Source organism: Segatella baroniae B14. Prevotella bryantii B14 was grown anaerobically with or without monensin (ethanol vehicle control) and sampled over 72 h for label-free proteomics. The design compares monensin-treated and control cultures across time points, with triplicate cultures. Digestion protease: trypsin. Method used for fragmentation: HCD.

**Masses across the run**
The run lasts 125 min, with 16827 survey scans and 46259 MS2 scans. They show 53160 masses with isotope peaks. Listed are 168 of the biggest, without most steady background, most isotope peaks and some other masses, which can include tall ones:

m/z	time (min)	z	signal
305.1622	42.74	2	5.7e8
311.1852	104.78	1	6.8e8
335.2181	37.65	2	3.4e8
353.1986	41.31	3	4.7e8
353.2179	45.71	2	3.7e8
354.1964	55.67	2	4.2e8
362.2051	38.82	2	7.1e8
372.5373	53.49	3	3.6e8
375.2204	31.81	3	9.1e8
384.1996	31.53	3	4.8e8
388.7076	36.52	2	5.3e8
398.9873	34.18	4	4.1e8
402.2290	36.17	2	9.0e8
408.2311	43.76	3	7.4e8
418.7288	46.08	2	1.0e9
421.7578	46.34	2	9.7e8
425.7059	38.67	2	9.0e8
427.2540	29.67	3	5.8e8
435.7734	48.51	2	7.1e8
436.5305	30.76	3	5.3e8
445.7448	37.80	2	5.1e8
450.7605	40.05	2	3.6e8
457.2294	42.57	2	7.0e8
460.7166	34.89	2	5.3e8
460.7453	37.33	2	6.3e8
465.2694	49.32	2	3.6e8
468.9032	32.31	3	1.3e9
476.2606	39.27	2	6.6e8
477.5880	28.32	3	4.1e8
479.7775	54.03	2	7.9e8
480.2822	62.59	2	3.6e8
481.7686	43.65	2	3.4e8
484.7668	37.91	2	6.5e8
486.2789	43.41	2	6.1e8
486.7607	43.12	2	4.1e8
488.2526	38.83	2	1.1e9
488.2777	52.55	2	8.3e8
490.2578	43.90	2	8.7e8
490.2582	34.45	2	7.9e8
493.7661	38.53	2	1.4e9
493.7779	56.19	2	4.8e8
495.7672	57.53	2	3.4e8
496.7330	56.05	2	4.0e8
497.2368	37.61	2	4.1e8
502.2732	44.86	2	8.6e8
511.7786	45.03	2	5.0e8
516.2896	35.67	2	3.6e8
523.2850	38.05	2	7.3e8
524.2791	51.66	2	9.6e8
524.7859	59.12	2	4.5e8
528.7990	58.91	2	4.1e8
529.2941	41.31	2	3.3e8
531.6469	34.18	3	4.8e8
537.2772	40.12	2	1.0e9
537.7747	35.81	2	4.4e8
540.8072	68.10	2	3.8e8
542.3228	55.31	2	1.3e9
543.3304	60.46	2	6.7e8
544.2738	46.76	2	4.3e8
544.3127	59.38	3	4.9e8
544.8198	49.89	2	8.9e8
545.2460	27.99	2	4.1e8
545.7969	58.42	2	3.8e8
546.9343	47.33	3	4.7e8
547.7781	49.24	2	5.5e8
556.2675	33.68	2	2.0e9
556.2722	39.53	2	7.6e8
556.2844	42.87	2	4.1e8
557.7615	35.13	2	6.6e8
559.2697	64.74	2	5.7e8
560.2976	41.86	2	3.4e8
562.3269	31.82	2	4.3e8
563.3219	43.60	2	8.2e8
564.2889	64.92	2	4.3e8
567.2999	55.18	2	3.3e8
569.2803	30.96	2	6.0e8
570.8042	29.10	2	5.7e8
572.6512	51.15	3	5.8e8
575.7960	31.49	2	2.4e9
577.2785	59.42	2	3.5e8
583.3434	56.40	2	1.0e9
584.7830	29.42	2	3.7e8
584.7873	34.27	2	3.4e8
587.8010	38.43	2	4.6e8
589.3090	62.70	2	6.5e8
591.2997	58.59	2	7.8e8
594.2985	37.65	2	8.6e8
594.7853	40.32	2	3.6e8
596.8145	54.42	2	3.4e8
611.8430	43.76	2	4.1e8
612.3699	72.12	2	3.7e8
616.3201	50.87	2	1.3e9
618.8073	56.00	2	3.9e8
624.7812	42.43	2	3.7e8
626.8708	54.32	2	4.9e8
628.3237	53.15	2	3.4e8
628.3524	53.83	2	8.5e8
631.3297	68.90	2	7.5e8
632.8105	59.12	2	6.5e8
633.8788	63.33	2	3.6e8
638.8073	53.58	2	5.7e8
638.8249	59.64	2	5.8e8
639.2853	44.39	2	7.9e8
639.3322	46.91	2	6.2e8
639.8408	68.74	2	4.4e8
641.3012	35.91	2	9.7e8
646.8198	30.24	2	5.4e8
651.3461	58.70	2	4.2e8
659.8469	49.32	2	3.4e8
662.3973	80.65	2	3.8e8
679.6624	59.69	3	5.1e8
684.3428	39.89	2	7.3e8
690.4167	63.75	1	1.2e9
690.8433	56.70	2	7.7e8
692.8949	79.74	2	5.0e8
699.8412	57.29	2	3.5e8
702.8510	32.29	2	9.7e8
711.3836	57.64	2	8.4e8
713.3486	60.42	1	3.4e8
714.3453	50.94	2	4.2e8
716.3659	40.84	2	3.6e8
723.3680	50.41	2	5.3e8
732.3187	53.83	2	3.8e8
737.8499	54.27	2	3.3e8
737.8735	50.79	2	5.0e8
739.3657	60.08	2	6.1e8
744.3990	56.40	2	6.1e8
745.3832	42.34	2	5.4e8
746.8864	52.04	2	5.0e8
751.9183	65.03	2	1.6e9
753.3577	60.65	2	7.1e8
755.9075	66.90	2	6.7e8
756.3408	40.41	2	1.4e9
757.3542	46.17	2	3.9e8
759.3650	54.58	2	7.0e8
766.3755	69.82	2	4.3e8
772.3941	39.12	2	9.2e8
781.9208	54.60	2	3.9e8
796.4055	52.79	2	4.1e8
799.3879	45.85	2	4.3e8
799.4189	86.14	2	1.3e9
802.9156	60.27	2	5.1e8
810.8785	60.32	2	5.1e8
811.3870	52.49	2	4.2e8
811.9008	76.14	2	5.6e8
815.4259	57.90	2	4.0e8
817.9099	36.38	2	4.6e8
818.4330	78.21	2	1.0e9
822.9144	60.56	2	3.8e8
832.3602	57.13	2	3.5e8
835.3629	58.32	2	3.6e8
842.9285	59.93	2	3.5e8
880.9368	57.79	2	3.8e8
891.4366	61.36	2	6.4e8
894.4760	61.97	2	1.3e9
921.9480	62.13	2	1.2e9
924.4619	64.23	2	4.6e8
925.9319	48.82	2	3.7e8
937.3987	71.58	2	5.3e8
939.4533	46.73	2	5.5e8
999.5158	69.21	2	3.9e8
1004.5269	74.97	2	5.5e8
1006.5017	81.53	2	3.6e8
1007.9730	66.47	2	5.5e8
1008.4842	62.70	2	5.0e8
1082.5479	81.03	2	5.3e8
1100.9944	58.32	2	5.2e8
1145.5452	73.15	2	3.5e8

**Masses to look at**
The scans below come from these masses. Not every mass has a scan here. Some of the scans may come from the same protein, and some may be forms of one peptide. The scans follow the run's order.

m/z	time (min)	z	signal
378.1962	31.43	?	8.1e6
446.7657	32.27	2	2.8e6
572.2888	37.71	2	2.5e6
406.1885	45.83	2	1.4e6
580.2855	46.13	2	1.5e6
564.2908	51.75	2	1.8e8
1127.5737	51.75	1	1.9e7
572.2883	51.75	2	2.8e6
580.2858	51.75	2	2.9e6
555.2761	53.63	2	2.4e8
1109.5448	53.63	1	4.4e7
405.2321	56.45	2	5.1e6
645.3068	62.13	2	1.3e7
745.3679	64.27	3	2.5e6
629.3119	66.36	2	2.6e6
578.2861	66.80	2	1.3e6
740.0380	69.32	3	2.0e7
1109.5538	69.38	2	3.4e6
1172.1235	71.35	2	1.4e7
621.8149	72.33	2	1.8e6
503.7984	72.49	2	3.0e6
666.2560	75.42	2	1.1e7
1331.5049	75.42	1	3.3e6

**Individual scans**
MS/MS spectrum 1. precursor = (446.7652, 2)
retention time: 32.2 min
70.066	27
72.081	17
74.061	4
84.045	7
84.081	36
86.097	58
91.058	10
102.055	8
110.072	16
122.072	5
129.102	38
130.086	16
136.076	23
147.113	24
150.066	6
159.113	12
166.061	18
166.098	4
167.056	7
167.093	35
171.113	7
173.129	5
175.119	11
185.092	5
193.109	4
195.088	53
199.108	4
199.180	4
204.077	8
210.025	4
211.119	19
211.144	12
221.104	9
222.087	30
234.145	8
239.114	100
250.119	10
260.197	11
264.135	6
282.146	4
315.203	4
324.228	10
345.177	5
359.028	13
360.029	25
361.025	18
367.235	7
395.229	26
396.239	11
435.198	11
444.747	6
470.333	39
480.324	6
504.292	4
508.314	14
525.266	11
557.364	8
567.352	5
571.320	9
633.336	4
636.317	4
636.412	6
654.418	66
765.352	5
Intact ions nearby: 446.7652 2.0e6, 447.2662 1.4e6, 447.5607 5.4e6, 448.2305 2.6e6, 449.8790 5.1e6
Peak assignments: 239.114: b2, 654.418: y6, 86.097: Imm-L/I, 470.333: y4, 129.102: y1-H2O, 84.081: Imm-K-NH3, 70.066: Imm-P, 395.229: internal PSPL, 147.113: y1, 211.119: a2, 110.072: Imm-H, 130.086: y1-NH3, 508.314: internal PSPLL, 211.144: internal PL, 260.197: y2, 396.239: y7^2, 324.228: internal PLL, 221.104: b2-H2O, 557.364: y5, 264.135: internal PSP-H2O, 636.412: y6-H2O, 185.092: internal PS, 633.336: b6, 282.146: internal PSP, 74.061: a1
Ranked matches:
  THPSPLLK (99%)
Source protein: Uncharacterized protein (PBR_1879, D8DUX5, Segatella baroniae)

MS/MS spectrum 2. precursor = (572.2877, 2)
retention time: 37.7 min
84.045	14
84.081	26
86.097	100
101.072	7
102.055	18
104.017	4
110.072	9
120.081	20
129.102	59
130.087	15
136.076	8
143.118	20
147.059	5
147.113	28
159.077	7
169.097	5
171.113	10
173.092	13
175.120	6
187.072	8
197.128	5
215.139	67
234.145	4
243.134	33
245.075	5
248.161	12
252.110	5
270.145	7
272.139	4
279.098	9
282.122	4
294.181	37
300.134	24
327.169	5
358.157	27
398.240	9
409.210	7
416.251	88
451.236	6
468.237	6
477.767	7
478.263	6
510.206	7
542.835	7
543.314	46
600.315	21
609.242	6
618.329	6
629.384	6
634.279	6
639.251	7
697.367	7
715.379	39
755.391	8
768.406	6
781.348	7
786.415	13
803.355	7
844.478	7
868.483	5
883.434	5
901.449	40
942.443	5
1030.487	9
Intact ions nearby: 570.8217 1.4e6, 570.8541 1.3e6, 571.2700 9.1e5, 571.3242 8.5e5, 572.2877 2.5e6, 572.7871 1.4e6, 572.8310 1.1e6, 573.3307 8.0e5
Peak assignments: 86.097: Imm-L/I, 416.251: y4, 215.139: a2, 129.102: y1-H2O, 901.449: y8, 715.379: y6, 243.134: b2, 147.113: y1, 358.157: b3, 84.081: Imm-K-NH3, 300.134: internal PW[Oxidation], 600.315: y5-H2O, 102.055: Imm-E, 130.087: y1-NH3, 84.045: Imm-E-H2O, 786.415: y7, 173.092: internal AT, 248.161: y2, 1030.487: y9, 398.240: y4-H2O, 187.072: internal DA, 697.367: y6-H2O, 270.145: internal PAT, 159.077: internal DA-CO, 618.329: y5, 768.406: y7-H2O, 169.097: internal AP, 883.434: y8-H2O, 245.075: internal ED, 272.139: internal PW[Oxidation]-CO
Ranked matches:
  LEDAPW[Oxidation]PATK (75%)
  other (25%)
Source protein: DUF2795 domain-containing protein (PBR_2310, D8DU45, Segatella baroniae), if the peptide is right

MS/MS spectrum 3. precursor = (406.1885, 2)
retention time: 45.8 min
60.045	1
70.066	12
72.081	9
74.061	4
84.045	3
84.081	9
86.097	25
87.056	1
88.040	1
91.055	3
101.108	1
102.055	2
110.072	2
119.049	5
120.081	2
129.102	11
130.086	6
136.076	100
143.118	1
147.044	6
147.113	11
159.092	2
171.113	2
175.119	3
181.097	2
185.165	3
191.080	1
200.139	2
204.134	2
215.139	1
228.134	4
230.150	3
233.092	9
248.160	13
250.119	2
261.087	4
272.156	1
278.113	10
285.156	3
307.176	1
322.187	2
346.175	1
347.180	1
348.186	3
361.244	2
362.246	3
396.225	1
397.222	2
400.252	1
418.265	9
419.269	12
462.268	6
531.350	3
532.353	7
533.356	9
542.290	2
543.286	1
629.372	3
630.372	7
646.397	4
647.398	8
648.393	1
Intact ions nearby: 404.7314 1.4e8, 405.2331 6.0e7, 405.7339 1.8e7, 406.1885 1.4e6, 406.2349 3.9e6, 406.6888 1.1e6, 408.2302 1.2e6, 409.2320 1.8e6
Peak assignments: no assignments
Ranked matches: unidentified

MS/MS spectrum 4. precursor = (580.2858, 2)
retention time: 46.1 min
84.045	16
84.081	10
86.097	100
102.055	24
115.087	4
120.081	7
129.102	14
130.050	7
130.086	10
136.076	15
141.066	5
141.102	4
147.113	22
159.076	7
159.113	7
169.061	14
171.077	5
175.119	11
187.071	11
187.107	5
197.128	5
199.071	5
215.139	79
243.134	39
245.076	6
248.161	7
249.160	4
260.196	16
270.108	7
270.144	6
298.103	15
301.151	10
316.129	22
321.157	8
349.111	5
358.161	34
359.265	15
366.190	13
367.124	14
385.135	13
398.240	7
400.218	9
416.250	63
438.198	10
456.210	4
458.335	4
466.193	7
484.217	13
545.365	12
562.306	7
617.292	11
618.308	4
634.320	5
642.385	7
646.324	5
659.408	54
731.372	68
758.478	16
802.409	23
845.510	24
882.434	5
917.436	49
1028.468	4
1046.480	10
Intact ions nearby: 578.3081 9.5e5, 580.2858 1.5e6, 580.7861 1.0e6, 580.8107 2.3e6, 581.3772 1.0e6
Peak assignments: 86.097: Imm-L/I, 215.139: a2, 731.372: y6, 416.250: y4, 917.436: y8, 243.134: b2, 358.161: b3, 102.055: Imm-E, 802.409: y7, 147.113: y1, 316.129: internal PW[Dioxidation], 84.045: Imm-E-H2O, 129.102: y1-H2O, 366.190: y6^2, 484.217: internal APW[Dioxidation]P, 617.292: y5-NH3, 187.071: internal DA, 84.081: Imm-K-NH3, 130.086: y1-NH3, 1046.480: y9, 248.161: y2, 398.240: y4-H2O, 159.076: internal DA-CO, 245.076: internal ED, 270.144: internal PAT, 634.320: y5, 1028.468: y9-H2O
Ranked matches:
  LEDAPW[Dioxidation]PATK (90%)
Source protein: DUF2795 domain-containing protein (PBR_2310, D8DU45, Segatella baroniae)

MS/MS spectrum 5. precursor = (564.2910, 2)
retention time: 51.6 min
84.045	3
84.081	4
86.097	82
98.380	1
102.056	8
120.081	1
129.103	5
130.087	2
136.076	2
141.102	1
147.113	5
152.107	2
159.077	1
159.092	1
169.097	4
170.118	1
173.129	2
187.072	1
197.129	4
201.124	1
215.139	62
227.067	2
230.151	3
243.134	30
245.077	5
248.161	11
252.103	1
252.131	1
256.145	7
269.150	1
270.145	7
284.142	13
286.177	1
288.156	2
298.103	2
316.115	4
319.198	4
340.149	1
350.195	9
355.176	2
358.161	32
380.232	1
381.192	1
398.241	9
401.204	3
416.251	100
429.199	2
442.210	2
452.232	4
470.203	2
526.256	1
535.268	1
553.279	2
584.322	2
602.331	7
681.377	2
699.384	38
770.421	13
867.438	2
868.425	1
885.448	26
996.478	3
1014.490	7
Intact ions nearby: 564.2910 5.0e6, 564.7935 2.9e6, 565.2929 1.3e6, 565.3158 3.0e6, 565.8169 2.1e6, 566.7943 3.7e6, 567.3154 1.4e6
Compared with scan 4, the neutral mass is about 31.99 Da lighter. Recurring here: scan 4's b2, b3, y1, y2 and y4. Shifted by that mass, divided by the ion's charge: that scan's y5 to 602.331, y6 to 699.384, y6^2 to 350.195, y7 to 770.421, y8 to 885.448.
Peak assignments: 416.251: y4, 86.097: Imm-L/I, 215.139: a2, 699.384: y6, 358.161: b3, 243.134: b2, 885.448: y8, 284.142: internal PW, 770.421: y7, 248.161: y2, 398.241: y4-H2O, 350.195: y6^2, 102.056: Imm-E, 270.145: internal PAT, 602.331: y5, 1014.490: y9, 256.145: internal PW-CO, 129.103: y1-H2O, 245.077: internal ED, 147.113: y1, 319.198: y3, 452.232: internal APWP, 316.115: internal EDA, 84.081: Imm-K-NH3, 169.097: internal AP, 230.151: y2-H2O, 84.045: Imm-E-H2O, 401.204: a4, 996.478: y9-H2O, 130.087: y1-NH3, 429.199: b4, 681.377: y6-H2O, 553.279: internal PWPAT, 227.067: internal ED-H2O, 298.103: internal EDA-H2O, 355.176: internal APW, 584.322: y5-H2O, 867.438: y8-H2O, 470.203: internal DAPW, 159.077: internal DA-CO, 141.102: internal AP-CO, 340.149: b3-H2O, 868.425: y8-NH3, 381.192: internal PWP, 526.256: b5, 187.072: internal DA, 159.092: Imm-W
Ranked matches:
  LEDAPWPATK (99%)
Source protein: DUF2795 domain-containing protein (PBR_2310, D8DU45, Segatella baroniae)

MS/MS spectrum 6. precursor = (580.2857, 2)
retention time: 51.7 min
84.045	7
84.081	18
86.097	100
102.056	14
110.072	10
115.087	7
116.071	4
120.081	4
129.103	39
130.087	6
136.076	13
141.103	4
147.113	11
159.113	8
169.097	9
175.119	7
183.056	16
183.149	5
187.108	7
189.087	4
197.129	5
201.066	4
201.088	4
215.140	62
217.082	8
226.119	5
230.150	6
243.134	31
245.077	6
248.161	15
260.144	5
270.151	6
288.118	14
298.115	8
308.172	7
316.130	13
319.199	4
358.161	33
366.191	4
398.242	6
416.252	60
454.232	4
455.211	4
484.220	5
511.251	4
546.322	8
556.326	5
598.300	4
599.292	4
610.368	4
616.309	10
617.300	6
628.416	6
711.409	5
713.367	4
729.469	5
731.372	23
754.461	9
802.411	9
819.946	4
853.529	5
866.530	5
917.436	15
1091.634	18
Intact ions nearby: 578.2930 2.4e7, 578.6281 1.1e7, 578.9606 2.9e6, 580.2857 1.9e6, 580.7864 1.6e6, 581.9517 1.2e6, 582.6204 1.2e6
Same precursor as scan 4, but 6 min later. The peaks in common include that scan's b3, y1, y2, y4, y6, y6^2, y7 and y8.
Peak assignments: 86.097: Imm-L/I, 215.140: a2, 416.252: y4, 129.103: y1-H2O, 358.161: b3, 243.134: b2, 731.372: y6, 84.081: Imm-K-NH3, 248.161: y2, 917.436: y8, 102.056: Imm-E, 316.130: internal PW[Dioxidation], 147.113: y1, 616.309: y5-H2O, 802.411: y7, 169.097: internal AP, 217.082: internal ED-CO, 84.045: Imm-E-H2O, 130.087: y1-NH3, 398.242: y4-H2O, 245.077: internal ED, 230.150: y2-H2O, 617.300: y5-NH3, 484.220: internal APW[Dioxidation]P, 366.191: y6^2, 141.103: internal AP-CO, 319.199: y3, 713.367: y6-H2O
Ranked matches:
  LEDAPW[Dioxidation]PATK (90%)
Source protein: DUF2795 domain-containing protein (PBR_2310, D8DU45, Segatella baroniae)

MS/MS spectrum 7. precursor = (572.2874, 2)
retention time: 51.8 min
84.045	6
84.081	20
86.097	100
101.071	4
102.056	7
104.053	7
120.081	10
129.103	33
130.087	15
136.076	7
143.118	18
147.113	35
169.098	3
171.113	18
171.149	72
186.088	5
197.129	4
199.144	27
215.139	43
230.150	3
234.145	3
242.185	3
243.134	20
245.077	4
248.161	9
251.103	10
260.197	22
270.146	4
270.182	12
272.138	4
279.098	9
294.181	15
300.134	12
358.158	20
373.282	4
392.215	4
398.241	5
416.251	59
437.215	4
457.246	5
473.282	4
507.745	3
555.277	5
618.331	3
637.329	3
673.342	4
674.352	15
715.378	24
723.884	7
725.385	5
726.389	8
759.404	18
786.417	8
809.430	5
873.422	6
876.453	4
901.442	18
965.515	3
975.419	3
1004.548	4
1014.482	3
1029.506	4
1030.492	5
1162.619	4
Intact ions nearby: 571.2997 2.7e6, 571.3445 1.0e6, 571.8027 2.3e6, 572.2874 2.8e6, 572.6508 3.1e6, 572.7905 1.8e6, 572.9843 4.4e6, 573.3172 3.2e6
Compared with scan 5, the neutral mass is about 15.99 Da heavier. The peaks in common include scan 5's b2, b3, y1, y2 and y4. Moved by the same mass: that scan's y5 to 618.331, y6 to 715.378, y7 to 786.417, y8 to 901.442, y9 to 1030.492.
Peak assignments: 86.097: Imm-L/I, 416.251: y4, 215.139: a2, 147.113: y1, 129.103: y1-H2O, 715.378: y6, 358.158: b3, 243.134: b2, 84.081: Imm-K-NH3, 901.442: y8, 130.087: y1-NH3, 300.134: internal PW[Oxidation], 248.161: y2, 786.417: y7, 102.056: Imm-E, 84.045: Imm-E-H2O, 1030.492: y9, 398.241: y4-H2O, 270.146: internal PAT, 272.138: internal PW[Oxidation]-CO, 245.077: internal ED, 169.098: internal AP, 618.331: y5, 230.150: y2-H2O
Ranked matches:
  LEDAPW[Oxidation]PATK (75%)
  other (25%)
Source protein: DUF2795 domain-containing protein (PBR_2310, D8DU45, Segatella baroniae), if the peptide is right

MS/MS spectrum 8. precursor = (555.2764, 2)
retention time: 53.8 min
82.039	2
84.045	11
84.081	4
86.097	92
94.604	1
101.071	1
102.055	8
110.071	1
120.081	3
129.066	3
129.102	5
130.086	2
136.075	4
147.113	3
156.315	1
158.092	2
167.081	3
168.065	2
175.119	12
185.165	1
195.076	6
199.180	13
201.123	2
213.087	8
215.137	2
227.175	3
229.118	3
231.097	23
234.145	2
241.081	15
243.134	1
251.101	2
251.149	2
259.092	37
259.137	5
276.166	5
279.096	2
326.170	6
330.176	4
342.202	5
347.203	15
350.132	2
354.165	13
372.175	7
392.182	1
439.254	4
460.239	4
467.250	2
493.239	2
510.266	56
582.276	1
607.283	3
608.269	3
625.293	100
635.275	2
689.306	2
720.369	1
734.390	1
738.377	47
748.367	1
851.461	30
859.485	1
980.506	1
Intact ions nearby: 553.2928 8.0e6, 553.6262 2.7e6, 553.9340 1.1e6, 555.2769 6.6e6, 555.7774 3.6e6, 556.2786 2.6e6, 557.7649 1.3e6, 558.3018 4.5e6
Peak assignments: 625.293: y5, 86.097: Imm-L/I, 510.266: y4, 738.377: y6, 259.092: b2, 851.461: y7, 231.097: a2, 241.081: b2-H2O, 347.203: y3, 199.180: internal LI-CO, 354.165: b3-H2O, 175.119: y1, 84.045: Imm-E-H2O, 102.055: a1, 372.175: b3, 276.166: y2, 259.137: y2-NH3, 342.202: internal LID, 330.176: y3-NH3, 136.075: Imm-Y, 608.269: y5-NH3, 227.175: internal LI, 229.118: internal ID, 607.283: y5-H2O, 350.132: internal DYA, 158.092: y1-NH3, 279.096: internal DY, 493.239: y4-NH3, 215.137: internal EL-CO, 201.123: internal ID-CO, 467.250: b4-H2O, 251.101: internal DY-CO, 980.506: y8, 720.369: y6-H2O, 392.182: internal IDY, 582.276: b5-H2O, 243.134: internal EL
Ranked matches:
  EELIDYATR (99%)
Source protein: DUF2795 domain-containing protein (PBR_2310, D8DU45, Segatella baroniae)

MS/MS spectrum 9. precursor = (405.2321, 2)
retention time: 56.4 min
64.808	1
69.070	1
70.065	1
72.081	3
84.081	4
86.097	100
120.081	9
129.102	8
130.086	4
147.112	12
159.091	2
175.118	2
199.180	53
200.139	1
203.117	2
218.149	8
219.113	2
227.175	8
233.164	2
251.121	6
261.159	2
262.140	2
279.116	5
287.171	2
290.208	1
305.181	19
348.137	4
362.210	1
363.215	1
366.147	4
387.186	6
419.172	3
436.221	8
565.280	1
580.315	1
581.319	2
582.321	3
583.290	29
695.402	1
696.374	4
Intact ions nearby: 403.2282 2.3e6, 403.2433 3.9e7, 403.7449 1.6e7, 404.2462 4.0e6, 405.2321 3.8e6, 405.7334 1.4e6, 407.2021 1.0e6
Peak assignments: 86.097: Imm-L/I, 199.180: a2, 583.290: y5, 305.181: y3, 147.112: y1, 120.081: Imm-F, 129.102: y1-H2O, 436.221: y4, 227.175: b2, 218.149: y2, 251.121: internal FM-CO, 279.116: internal FM, 696.374: y6, 84.081: Imm-K-NH3, 366.147: internal FMS, 348.137: internal FMS-H2O, 130.086: y1-NH3, 261.159: internal IF, 287.171: y3-H2O, 233.164: internal IF-CO, 565.280: y5-H2O, 200.139: y2-H2O
Ranked matches:
  LIFMSAK (99%)
Source protein: Uncharacterized protein (PBR_1879, D8DUX5, Segatella baroniae)

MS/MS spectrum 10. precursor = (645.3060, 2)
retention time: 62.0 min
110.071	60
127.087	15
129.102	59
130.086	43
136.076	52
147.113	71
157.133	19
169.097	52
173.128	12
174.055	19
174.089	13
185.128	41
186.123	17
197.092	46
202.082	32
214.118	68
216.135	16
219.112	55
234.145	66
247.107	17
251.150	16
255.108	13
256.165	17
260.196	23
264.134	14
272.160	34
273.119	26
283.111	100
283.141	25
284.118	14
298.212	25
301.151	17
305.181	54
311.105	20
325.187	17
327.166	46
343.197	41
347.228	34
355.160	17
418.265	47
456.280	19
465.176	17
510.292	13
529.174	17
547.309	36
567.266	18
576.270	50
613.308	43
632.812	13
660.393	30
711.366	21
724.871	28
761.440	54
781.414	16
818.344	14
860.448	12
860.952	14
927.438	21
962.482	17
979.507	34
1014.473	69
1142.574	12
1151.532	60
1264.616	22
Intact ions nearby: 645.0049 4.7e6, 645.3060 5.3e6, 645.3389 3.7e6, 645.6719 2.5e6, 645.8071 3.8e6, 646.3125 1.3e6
Peak assignments: 283.111: a2, 147.113: y1, 234.145: y2, 129.102: y1-H2O, 305.181: y3, 761.440: y7, 136.076: Imm-Y, 418.265: y4, 130.086: y1-NH3, 613.308: precursor-CH4SO^2, 547.309: y5, 272.160: internal LAS, 979.507: y8, 660.393: y6, 311.105: b2, 247.107: b2-CH4SO, 465.176: b3-CH4SO, 529.174: b3, 962.482: y8-NH3, 216.135: y2-H2O, 1142.574: y9
Ranked matches:
  M[Oxidation]YW[Dioxidation]TLELASK (90%)
Source protein: DUF2795 domain-containing protein (PBR_2310, D8DU45, Segatella baroniae)

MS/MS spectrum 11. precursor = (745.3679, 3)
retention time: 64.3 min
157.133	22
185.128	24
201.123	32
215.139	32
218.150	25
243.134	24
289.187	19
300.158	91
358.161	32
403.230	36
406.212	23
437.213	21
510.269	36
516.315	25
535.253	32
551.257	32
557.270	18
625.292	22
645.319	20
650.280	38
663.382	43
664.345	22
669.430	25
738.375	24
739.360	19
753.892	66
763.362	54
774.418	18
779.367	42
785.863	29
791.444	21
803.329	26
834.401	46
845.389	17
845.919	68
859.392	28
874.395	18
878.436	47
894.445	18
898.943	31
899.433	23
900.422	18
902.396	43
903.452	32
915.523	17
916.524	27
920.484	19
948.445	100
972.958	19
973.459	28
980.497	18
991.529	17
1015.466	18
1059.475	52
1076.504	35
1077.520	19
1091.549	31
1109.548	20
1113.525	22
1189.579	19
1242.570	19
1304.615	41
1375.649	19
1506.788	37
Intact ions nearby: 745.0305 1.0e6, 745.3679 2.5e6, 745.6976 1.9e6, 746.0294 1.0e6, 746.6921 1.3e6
Compared with scan 5, the neutral mass is about 1106.51 Da heavier. The peaks in common include scan 5's b2 and b3. Moved by the same mass, divided by the ion's charge: scan 5's y6^2 to 903.452 (y15^2 here).
Peak assignments: 845.919: y14-H2O^2, 753.892: y13^2, 1506.788: y13, 510.269: y4, 358.161: b3, 903.452: y15^2, 215.139: a2, 1091.549: y9-H2O, 738.375: y6, 243.134: b2, 625.292: y5, 1109.548: y9, 739.360: precursor-H2O^3, 894.445: y15-H2O^2, 980.497: y8
Ranked matches:
  LEDAPW[Oxidation]PATKEELIDYATR (70%)
  other (30%)
Source protein: DUF2795 domain-containing protein (PBR_2310, D8DU45, Segatella baroniae), if the peptide is right

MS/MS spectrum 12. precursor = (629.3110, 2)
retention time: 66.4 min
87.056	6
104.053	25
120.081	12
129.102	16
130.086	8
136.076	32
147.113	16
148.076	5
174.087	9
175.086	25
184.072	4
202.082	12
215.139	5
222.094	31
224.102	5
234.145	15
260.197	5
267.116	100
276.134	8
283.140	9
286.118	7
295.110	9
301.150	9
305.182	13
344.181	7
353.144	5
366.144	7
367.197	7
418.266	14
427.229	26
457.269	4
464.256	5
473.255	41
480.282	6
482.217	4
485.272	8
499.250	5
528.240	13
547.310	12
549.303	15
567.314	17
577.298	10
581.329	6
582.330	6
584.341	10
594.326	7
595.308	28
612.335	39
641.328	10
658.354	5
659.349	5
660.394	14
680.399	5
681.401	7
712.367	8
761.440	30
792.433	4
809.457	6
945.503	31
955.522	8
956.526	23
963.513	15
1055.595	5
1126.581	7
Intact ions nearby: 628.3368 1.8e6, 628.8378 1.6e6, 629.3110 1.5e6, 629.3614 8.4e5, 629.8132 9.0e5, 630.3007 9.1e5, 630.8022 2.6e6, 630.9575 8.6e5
Compared with scan 10, this peptide measures about 31.99 Da lighter. Shared peaks include that scan's y1, y2, y3, y4, y5, y6 and y7.
Peak assignments: 267.116: a2, 473.255: y8-H2O^2, 136.076: Imm-Y, 945.503: y8-H2O, 761.440: y7, 104.053: Imm-M, 129.102: y1-H2O, 147.113: y1, 963.513: y8, 234.145: y2, 660.394: y6, 418.266: y4, 305.182: y3, 547.310: y5, 295.110: b2, 130.086: y1-NH3, 1126.581: y9, 344.181: internal TLE, 366.144: internal YW[Oxidation], 215.139: internal TL, 457.269: internal TLEL
Ranked matches:
  MYW[Oxidation]TLELASK (99%)
Source protein: DUF2795 domain-containing protein (PBR_2310, D8DU45, Segatella baroniae)
Probable co-eluting peptide: NSVFQVTLGYK (2+, m/z 628.34): 202.082: b2, 301.150: b3, 367.197: y3, 480.282: y4, 581.329: y5, 680.399: y6, 955.522: y8

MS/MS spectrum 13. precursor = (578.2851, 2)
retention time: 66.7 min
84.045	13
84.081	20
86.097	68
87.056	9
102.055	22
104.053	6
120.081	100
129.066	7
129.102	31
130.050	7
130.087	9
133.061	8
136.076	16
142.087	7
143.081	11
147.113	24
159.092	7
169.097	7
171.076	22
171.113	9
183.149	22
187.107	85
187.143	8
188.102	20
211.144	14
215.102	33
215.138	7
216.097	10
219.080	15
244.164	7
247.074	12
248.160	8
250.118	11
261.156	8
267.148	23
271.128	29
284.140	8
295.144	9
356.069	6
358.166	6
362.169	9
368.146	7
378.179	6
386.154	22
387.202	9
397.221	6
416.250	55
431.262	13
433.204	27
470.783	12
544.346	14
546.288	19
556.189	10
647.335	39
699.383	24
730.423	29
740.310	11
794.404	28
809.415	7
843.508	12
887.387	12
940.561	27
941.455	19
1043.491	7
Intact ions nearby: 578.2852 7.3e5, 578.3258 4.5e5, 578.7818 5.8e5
Against scan 5, the neutral mass is about 27.99 Da heavier. Recurring here: scan 5's y1, y2, y4 and y6. Shifted by that mass: that scan's b2 to 271.128, b3 to 386.154.
Peak assignments: 86.097: Imm-L/I, 416.250: y4, 129.102: y1-H2O, 271.128: b2, 699.383: y6, 147.113: y1, 102.055: Imm-E, 386.154: b3, 84.081: Imm-K-NH3, 84.045: Imm-E-H2O, 130.087: y1-NH3, 248.160: y2, 159.092: Imm-W, 142.087: b1, 368.146: b3-H2O
Ranked matches:
  [Formyl]-LEDAPWPATK (85%)
  other (15%)
Source protein: DUF2795 domain-containing protein (PBR_2310, D8DU45, Segatella baroniae)

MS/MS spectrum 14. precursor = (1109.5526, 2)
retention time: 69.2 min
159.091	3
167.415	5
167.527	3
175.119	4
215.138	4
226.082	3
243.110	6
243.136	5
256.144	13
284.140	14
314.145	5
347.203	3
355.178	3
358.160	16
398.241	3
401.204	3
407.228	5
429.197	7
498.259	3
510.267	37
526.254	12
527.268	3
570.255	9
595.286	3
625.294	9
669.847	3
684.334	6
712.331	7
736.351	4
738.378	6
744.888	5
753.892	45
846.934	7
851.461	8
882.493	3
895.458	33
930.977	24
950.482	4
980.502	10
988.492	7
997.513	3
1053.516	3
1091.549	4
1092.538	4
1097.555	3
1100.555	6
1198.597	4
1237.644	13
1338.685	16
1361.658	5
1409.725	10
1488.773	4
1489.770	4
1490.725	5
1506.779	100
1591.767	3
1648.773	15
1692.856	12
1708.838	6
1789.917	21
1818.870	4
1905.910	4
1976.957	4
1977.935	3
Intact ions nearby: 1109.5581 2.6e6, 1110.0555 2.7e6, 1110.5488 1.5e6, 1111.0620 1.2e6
Relative to scan 5, this peptide measures about 1090.52 Da heavier. The peaks in common include that scan's b2, b3, b4 and b5. Moved by the same mass: that scan's y1 to 1237.644 (y10 here), y2 to 1338.685 (y11 here), y3 to 1409.725 (y12 here), y4 to 1506.779 (y13 here), y5 to 1692.856 (y14 here).
Peak assignments: 1506.779: y13, 753.892: y13^2, 510.267: y4, 895.458: y15^2, 930.977: y16^2, 1789.917: y15, 358.160: b3, 1338.685: y11, 284.140: internal PW, 256.144: internal PW-CO, 1237.644: y10, 1692.856: y14, 526.254: b5, 1409.725: y12, 980.502: y8, 625.294: y5, 851.461: y7, 712.331: b6, 988.492: y17^2, 846.934: y14^2, 429.197: b4, 738.378: y6, 1708.838: b15, 684.334: b12^2, 1100.555: precursor-H2O^2, 243.136: b2, 744.888: y13-H2O^2, 1489.770: y13-H2O 13C, 1488.773: y13-H2O, 1092.538: b10-NH3, 175.119: y1, 1091.549: b10-H2O, 215.138: a2, 669.847: y11^2, 347.203: y3, 355.178: internal APW, 159.091: Imm-W, 401.204: a4, 398.241: internal PATK, 498.259: a5
Ranked matches:
  LEDAPWPATKEELIDYATR (99%)
Source protein: DUF2795 domain-containing protein (PBR_2310, D8DU45, Segatella baroniae)
Probable co-eluting peptide: NQASGIGTEYTFTLAEEPYK (2+, m/z 1110.02): 243.110: b2, 314.145: b3, 407.228: y3, 736.351: y6, 950.482: y8, 1097.555: y9, 1198.597: y10, 1361.658: y11, 1648.773: y14, 1818.870: y16, 1905.910: y17, 1976.957: y18

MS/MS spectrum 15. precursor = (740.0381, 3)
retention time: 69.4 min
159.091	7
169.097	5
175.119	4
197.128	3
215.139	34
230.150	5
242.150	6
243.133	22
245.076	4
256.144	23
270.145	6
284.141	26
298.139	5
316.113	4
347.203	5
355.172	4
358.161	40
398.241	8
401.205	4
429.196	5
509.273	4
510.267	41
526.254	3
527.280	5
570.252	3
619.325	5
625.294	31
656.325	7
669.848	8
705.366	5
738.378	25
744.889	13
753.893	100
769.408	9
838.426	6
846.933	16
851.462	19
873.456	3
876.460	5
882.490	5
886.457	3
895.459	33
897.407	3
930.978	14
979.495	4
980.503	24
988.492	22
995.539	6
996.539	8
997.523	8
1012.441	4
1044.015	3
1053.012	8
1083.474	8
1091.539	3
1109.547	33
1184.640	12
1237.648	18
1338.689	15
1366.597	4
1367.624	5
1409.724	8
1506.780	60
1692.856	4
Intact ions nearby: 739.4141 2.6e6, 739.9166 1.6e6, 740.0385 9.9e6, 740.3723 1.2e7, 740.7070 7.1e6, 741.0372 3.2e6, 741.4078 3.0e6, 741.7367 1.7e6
The same neutral mass as scan 14, at another charge and at about the same time. Recurring here: that scan's y12, y13, y13^2, y14, y14^2, y15^2, y16^2 and y17^2.
Peak assignments: 753.893: y13^2, 1506.780: y13, 510.267: y4, 358.161: b3, 215.139: a2, 895.459: y15^2, 1109.547: precursor^2, 625.294: y5, 284.141: internal PW, 738.378: y6, 980.503: y8, 256.144: internal PW-CO, 243.133: b2, 988.492: y17^2, 851.462: y7, 1237.648: y10, 846.933: y14^2, 1338.689: y11, 930.978: y16^2, 744.889: y13-H2O^2, 1409.724: y12, 1053.012: y18^2, 669.848: y11^2, 398.241: internal PATK, 656.325: internal PATKEE, 159.091: Imm-W, 838.426: y14-NH3^2, 270.145: internal PAT, 429.196: b4, 619.325: y10^2, 230.150: internal TK, 527.280: internal PATKE, 169.097: internal AP, 347.203: y3, 705.366: y12^2, 316.113: internal EDA, 401.205: a4, 175.119: y1, 245.076: internal ED, 1692.856: y14, 886.457: y15-H2O^2, 526.254: b5, 1044.015: y18-H2O^2
Ranked matches:
  LEDAPWPATKEELIDYATR (99%)
Source protein: DUF2795 domain-containing protein (PBR_2310, D8DU45, Segatella baroniae)

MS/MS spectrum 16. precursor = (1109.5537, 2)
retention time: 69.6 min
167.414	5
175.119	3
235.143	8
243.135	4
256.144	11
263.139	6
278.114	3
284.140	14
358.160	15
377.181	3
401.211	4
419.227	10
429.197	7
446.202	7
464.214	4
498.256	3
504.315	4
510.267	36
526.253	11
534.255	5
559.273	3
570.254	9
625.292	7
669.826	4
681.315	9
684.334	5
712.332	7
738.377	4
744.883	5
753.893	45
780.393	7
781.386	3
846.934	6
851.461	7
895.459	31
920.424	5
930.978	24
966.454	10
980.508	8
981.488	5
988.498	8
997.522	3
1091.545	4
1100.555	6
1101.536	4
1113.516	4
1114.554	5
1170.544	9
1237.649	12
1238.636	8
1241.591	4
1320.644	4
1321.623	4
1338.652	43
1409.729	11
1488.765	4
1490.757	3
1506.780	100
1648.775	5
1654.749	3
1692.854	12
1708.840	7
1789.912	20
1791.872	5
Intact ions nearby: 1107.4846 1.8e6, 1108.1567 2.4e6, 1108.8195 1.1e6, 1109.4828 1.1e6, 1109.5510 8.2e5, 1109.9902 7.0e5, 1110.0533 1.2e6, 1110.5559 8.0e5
The same neutral mass as scan 15, in a different charge state and at about the same time. Recurring here: scan 15's y12, y13, y13^2, y14, y14^2, y15^2, y16^2 and y17^2.
Peak assignments: 1506.780: y13, 753.893: y13^2, 510.267: y4, 895.459: y15^2, 930.978: y16^2, 1789.912: y15, 358.160: b3, 284.140: internal PW, 1692.854: y14, 1237.649: y10, 256.144: internal PW-CO, 1409.729: y12, 526.253: b5, 980.508: y8, 988.498: y17^2, 851.461: y7, 625.292: y5, 429.197: b4, 1708.840: b15, 712.332: b6, 846.934: y14^2, 1100.555: precursor-H2O^2, 684.334: b12^2, 744.883: y13-H2O^2, 243.135: b2, 738.377: y6, 1091.545: b10-H2O, 1488.765: y13-H2O, 175.119: y1, 498.256: a5
Ranked matches:
  LEDAPWPATKEELIDYATR (99%)
Source protein: DUF2795 domain-containing protein (PBR_2310, D8DU45, Segatella baroniae)

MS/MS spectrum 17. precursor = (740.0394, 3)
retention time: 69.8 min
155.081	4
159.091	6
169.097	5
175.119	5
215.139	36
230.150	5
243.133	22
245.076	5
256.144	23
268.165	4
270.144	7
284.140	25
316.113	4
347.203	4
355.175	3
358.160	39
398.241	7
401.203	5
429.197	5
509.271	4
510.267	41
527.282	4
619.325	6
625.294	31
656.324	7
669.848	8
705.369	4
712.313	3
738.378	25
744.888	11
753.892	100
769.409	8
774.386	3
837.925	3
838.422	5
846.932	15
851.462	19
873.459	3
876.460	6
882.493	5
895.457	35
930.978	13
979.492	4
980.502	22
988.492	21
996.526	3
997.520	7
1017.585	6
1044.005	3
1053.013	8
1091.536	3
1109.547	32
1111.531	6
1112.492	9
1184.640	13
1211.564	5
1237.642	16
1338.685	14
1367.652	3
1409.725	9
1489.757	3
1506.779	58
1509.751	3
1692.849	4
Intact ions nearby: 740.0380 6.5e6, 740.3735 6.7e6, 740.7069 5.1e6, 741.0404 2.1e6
Same neutral mass as scan 16, at another charge and at about the same time. Shared peaks include scan 16's y12, y13, y13^2, y14, y14^2, y15^2, y16^2 and y17^2.
Peak assignments: 753.892: y13^2, 1506.779: y13, 510.267: y4, 358.160: b3, 215.139: a2, 895.457: y15^2, 1109.547: precursor^2, 625.294: y5, 284.140: internal PW, 738.378: y6, 256.144: internal PW-CO, 243.133: b2, 980.502: y8, 988.492: y17^2, 851.462: y7, 1237.642: y10, 846.932: y14^2, 1338.685: y11, 930.978: y16^2, 744.888: y13-H2O^2, 1409.725: y12, 1053.013: y18^2, 669.848: y11^2, 398.241: internal PATK, 270.144: internal PAT, 656.324: internal PATKEE, 159.091: Imm-W, 619.325: y10^2, 429.197: b4, 169.097: internal AP, 838.422: y14-NH3^2, 230.150: internal TK, 245.076: internal ED, 401.203: a4, 175.119: y1, 347.203: y3, 705.369: y12^2, 527.282: internal PATKE, 316.113: internal EDA, 1692.849: y14, 979.492: y17-H2O^2, 1367.652: b12, 355.175: internal APW, 1044.005: y18-H2O^2, 1489.757: y13-NH3, 837.925: y14-H2O^2
Ranked matches:
  LEDAPWPATKEELIDYATR (99%)
Source protein: DUF2795 domain-containing protein (PBR_2310, D8DU45, Segatella baroniae)

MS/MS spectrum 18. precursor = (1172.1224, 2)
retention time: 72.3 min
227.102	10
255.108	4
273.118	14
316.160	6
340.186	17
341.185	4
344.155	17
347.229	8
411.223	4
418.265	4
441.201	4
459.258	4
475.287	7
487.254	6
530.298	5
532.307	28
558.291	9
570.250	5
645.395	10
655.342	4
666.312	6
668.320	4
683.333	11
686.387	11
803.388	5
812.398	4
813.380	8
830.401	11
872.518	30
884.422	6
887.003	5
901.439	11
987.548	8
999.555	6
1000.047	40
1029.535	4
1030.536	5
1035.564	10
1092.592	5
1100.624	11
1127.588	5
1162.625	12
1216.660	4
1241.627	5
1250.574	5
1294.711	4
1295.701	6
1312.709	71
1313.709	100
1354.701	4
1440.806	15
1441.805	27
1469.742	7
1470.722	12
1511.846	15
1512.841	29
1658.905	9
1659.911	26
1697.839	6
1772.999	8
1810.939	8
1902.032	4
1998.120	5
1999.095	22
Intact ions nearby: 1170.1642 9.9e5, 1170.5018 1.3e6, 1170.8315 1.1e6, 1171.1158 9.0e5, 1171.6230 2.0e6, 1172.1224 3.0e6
Peak assignments: no assignments
Ranked matches: no confident match
Seems to contain ions of: ASNAPELFAKPDIDGGLIGGASLK (2+, m/z 1171.12): 273.118: b3, 344.155: b4, 347.229: y3, 418.265: y4, 475.287: y5, 532.307: y6, 570.250: b6, 645.395: y7, 683.333: b7, 830.401: b8, 872.518: y10, 901.439: b9, 987.548: y11, 1029.535: b10, 1100.624: y12, 1312.709: y14, 1354.701: b13, 1440.806: y15, 1511.846: y16, 1658.905: y17

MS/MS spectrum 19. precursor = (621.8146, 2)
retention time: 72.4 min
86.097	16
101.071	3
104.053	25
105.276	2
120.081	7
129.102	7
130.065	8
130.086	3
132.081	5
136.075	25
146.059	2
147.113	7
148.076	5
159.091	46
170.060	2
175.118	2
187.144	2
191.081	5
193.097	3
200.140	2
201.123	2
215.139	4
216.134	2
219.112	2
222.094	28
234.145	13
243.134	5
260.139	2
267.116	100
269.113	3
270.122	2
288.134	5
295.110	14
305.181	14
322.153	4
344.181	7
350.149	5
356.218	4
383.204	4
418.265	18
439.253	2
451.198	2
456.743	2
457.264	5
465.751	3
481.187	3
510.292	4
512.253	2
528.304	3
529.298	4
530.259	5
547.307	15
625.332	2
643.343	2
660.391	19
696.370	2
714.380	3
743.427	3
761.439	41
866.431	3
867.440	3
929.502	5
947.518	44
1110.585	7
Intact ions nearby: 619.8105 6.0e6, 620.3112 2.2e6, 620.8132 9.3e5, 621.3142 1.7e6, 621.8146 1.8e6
Peak assignments: 267.116: a2, 159.091: Imm-W, 947.518: y8, 761.439: y7, 136.075: Imm-Y, 104.053: Imm-M, 660.391: y6, 418.265: y4, 86.097: Imm-L/I, 547.307: y5, 295.110: b2, 305.181: y3, 234.145: y2, 1110.585: y9, 147.113: y1, 129.102: y1-H2O, 344.181: internal TLE, 243.134: internal LE, 929.502: y8-H2O, 350.149: internal YW, 457.264: internal TLEL, 530.259: internal WTLE, 288.134: internal WT, 215.139: internal TL, 356.218: internal LEL, 322.153: internal YW-CO, 529.298: y5-H2O, 130.086: y1-NH3, 743.427: y7-H2O, 465.751: y8-NH3^2, 481.187: b3, 270.122: internal WT-H2O, 187.144: internal TL-CO, 260.139: internal WT-CO, 216.134: y2-H2O, 451.198: internal YWT
Ranked matches:
  MYWTLELASK isolated at M+1 (99%)
Source protein: DUF2795 domain-containing protein (PBR_2310, D8DU45, Segatella baroniae)

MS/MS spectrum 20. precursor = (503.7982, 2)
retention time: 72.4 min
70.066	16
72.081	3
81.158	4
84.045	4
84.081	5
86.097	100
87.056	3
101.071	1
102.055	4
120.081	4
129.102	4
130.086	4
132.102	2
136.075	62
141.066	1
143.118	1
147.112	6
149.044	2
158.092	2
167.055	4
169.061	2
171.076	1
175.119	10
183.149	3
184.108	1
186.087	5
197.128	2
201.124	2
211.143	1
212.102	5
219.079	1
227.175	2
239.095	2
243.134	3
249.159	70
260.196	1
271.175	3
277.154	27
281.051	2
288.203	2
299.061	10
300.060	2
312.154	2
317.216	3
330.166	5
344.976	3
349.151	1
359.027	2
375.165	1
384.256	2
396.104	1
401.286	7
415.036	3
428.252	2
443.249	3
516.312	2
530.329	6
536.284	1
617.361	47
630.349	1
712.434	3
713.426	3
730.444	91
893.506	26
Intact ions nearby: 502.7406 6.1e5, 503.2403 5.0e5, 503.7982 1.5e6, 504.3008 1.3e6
Peak assignments: 86.097: Imm-L/I, 730.444: y6, 249.159: a2, 136.075: Imm-Y, 617.361: y5, 277.154: b2, 893.506: y7, 175.119: y1, 401.286: y3, 530.329: y4, 330.166: internal LSE, 84.045: Imm-E-H2O, 102.055: Imm-E, 712.434: y6-H2O, 271.175: y2-NH3, 443.249: internal LSEL, 243.134: internal EL, 288.203: y2, 312.154: internal LSE-H2O, 227.175: internal LL, 158.092: y1-NH3, 201.124: internal LS, 384.256: y3-NH3
Ranked matches:
  IYLSELLR (99%)
Source protein: Uncharacterized protein (PBR_1879, D8DUX5, Segatella baroniae)

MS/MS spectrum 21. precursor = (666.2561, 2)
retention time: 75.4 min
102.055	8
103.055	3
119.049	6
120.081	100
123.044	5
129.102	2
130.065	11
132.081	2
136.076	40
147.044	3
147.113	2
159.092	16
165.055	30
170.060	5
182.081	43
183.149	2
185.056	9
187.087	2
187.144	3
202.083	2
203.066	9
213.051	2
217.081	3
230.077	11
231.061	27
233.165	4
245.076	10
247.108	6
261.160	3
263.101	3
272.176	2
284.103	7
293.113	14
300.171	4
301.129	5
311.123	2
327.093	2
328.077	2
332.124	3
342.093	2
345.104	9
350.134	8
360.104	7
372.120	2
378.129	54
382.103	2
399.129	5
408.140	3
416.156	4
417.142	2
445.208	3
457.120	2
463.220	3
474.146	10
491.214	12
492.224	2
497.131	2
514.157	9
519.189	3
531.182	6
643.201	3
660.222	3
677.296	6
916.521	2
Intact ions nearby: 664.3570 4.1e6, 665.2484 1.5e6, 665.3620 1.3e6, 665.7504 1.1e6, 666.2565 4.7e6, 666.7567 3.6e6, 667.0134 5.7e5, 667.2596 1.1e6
Peak assignments: 120.081: Imm-F, 378.129: b3, 182.081: y1, 136.076: Imm-Y, 231.061: b2, 159.092: Imm-W, 293.113: y2-H2O, 491.214: b4, 230.077: internal ND, 245.076: internal DE, 474.146: internal NDDE, 345.104: internal NDD, 203.066: a2, 102.055: Imm-E, 350.134: a3, 360.104: internal DDE, 531.182: internal WNDD, 677.296: b5, 301.129: internal WN, 300.171: internal LW, 233.165: internal FL-CO, 416.156: internal WND, 217.081: internal DE-CO, 408.140: y3-H2O, 261.160: internal FL, 463.220: a4, 263.101: internal DF, 272.176: internal LW-CO, 213.051: b2-H2O, 342.093: internal DDE-H2O, 202.083: internal ND-CO, 311.123: y2
Ranked matches:
  DDFLWNDDEY (85%)
  other (15%)
Source protein: DUF2795 domain-containing protein (PBR_2310, D8DU45, Segatella baroniae)

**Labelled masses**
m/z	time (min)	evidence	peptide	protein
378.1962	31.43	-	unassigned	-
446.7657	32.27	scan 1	THPSPLLK	Uncharacterized protein (D8DUX5)
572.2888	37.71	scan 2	LEDAPW[Oxidation]PATK (uncertain)	DUF2795 domain-containing protein (D8DU45), if the peptide is right
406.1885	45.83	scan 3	unassigned	-
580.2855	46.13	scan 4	LEDAPW[Dioxidation]PATK	DUF2795 domain-containing protein (D8DU45)
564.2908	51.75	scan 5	LEDAPWPATK	DUF2795 domain-containing protein (D8DU45)
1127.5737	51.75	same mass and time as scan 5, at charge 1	LEDAPWPATK	DUF2795 domain-containing protein (D8DU45)
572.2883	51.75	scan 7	LEDAPW[Oxidation]PATK (uncertain)	DUF2795 domain-containing protein (D8DU45), if the peptide is right
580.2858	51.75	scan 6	LEDAPW[Dioxidation]PATK	DUF2795 domain-containing protein (D8DU45)
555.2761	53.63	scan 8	EELIDYATR	DUF2795 domain-containing protein (D8DU45)
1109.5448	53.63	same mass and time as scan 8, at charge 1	EELIDYATR	DUF2795 domain-containing protein (D8DU45)
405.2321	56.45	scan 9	LIFMSAK	Uncharacterized protein (D8DUX5)
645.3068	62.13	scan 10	M[Oxidation]YW[Dioxidation]TLELASK	DUF2795 domain-containing protein (D8DU45)
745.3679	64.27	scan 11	LEDAPW[Oxidation]PATKEELIDYATR (uncertain)	DUF2795 domain-containing protein (D8DU45), if the peptide is right
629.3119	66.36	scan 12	MYW[Oxidation]TLELASK	DUF2795 domain-containing protein (D8DU45)
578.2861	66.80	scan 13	[Formyl]-LEDAPWPATK	DUF2795 domain-containing protein (D8DU45)
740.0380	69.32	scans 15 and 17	LEDAPWPATKEELIDYATR	DUF2795 domain-containing protein (D8DU45)
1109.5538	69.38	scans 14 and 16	LEDAPWPATKEELIDYATR	DUF2795 domain-containing protein (D8DU45)
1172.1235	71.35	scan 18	unassigned	-
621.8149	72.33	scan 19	MYWTLELASK isolated at M+1	DUF2795 domain-containing protein (D8DU45)
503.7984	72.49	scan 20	IYLSELLR	Uncharacterized protein (D8DUX5)
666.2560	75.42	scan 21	DDFLWNDDEY	DUF2795 domain-containing protein (D8DU45)
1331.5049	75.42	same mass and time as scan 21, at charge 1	DDFLWNDDEY	DUF2795 domain-containing protein (D8DU45)

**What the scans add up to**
- Scans 1, 9 and 20: 3 peptides of Uncharacterized protein (PBR_1879, D8DUX5, Segatella baroniae). These scans cover residues 108-114 and 166-181 of its 207 residues.
- Scans 4, 5, 6, 8, 10, 12, 13, 14, 15, 16, 17, 19 and 21: 5 peptides of DUF2795 domain-containing protein (PBR_2310, D8DU45, Segatella baroniae). These scans cover residues 1-29 and 64-73 of its 73 residues. Scans 2, 7 and 11 may belong here too.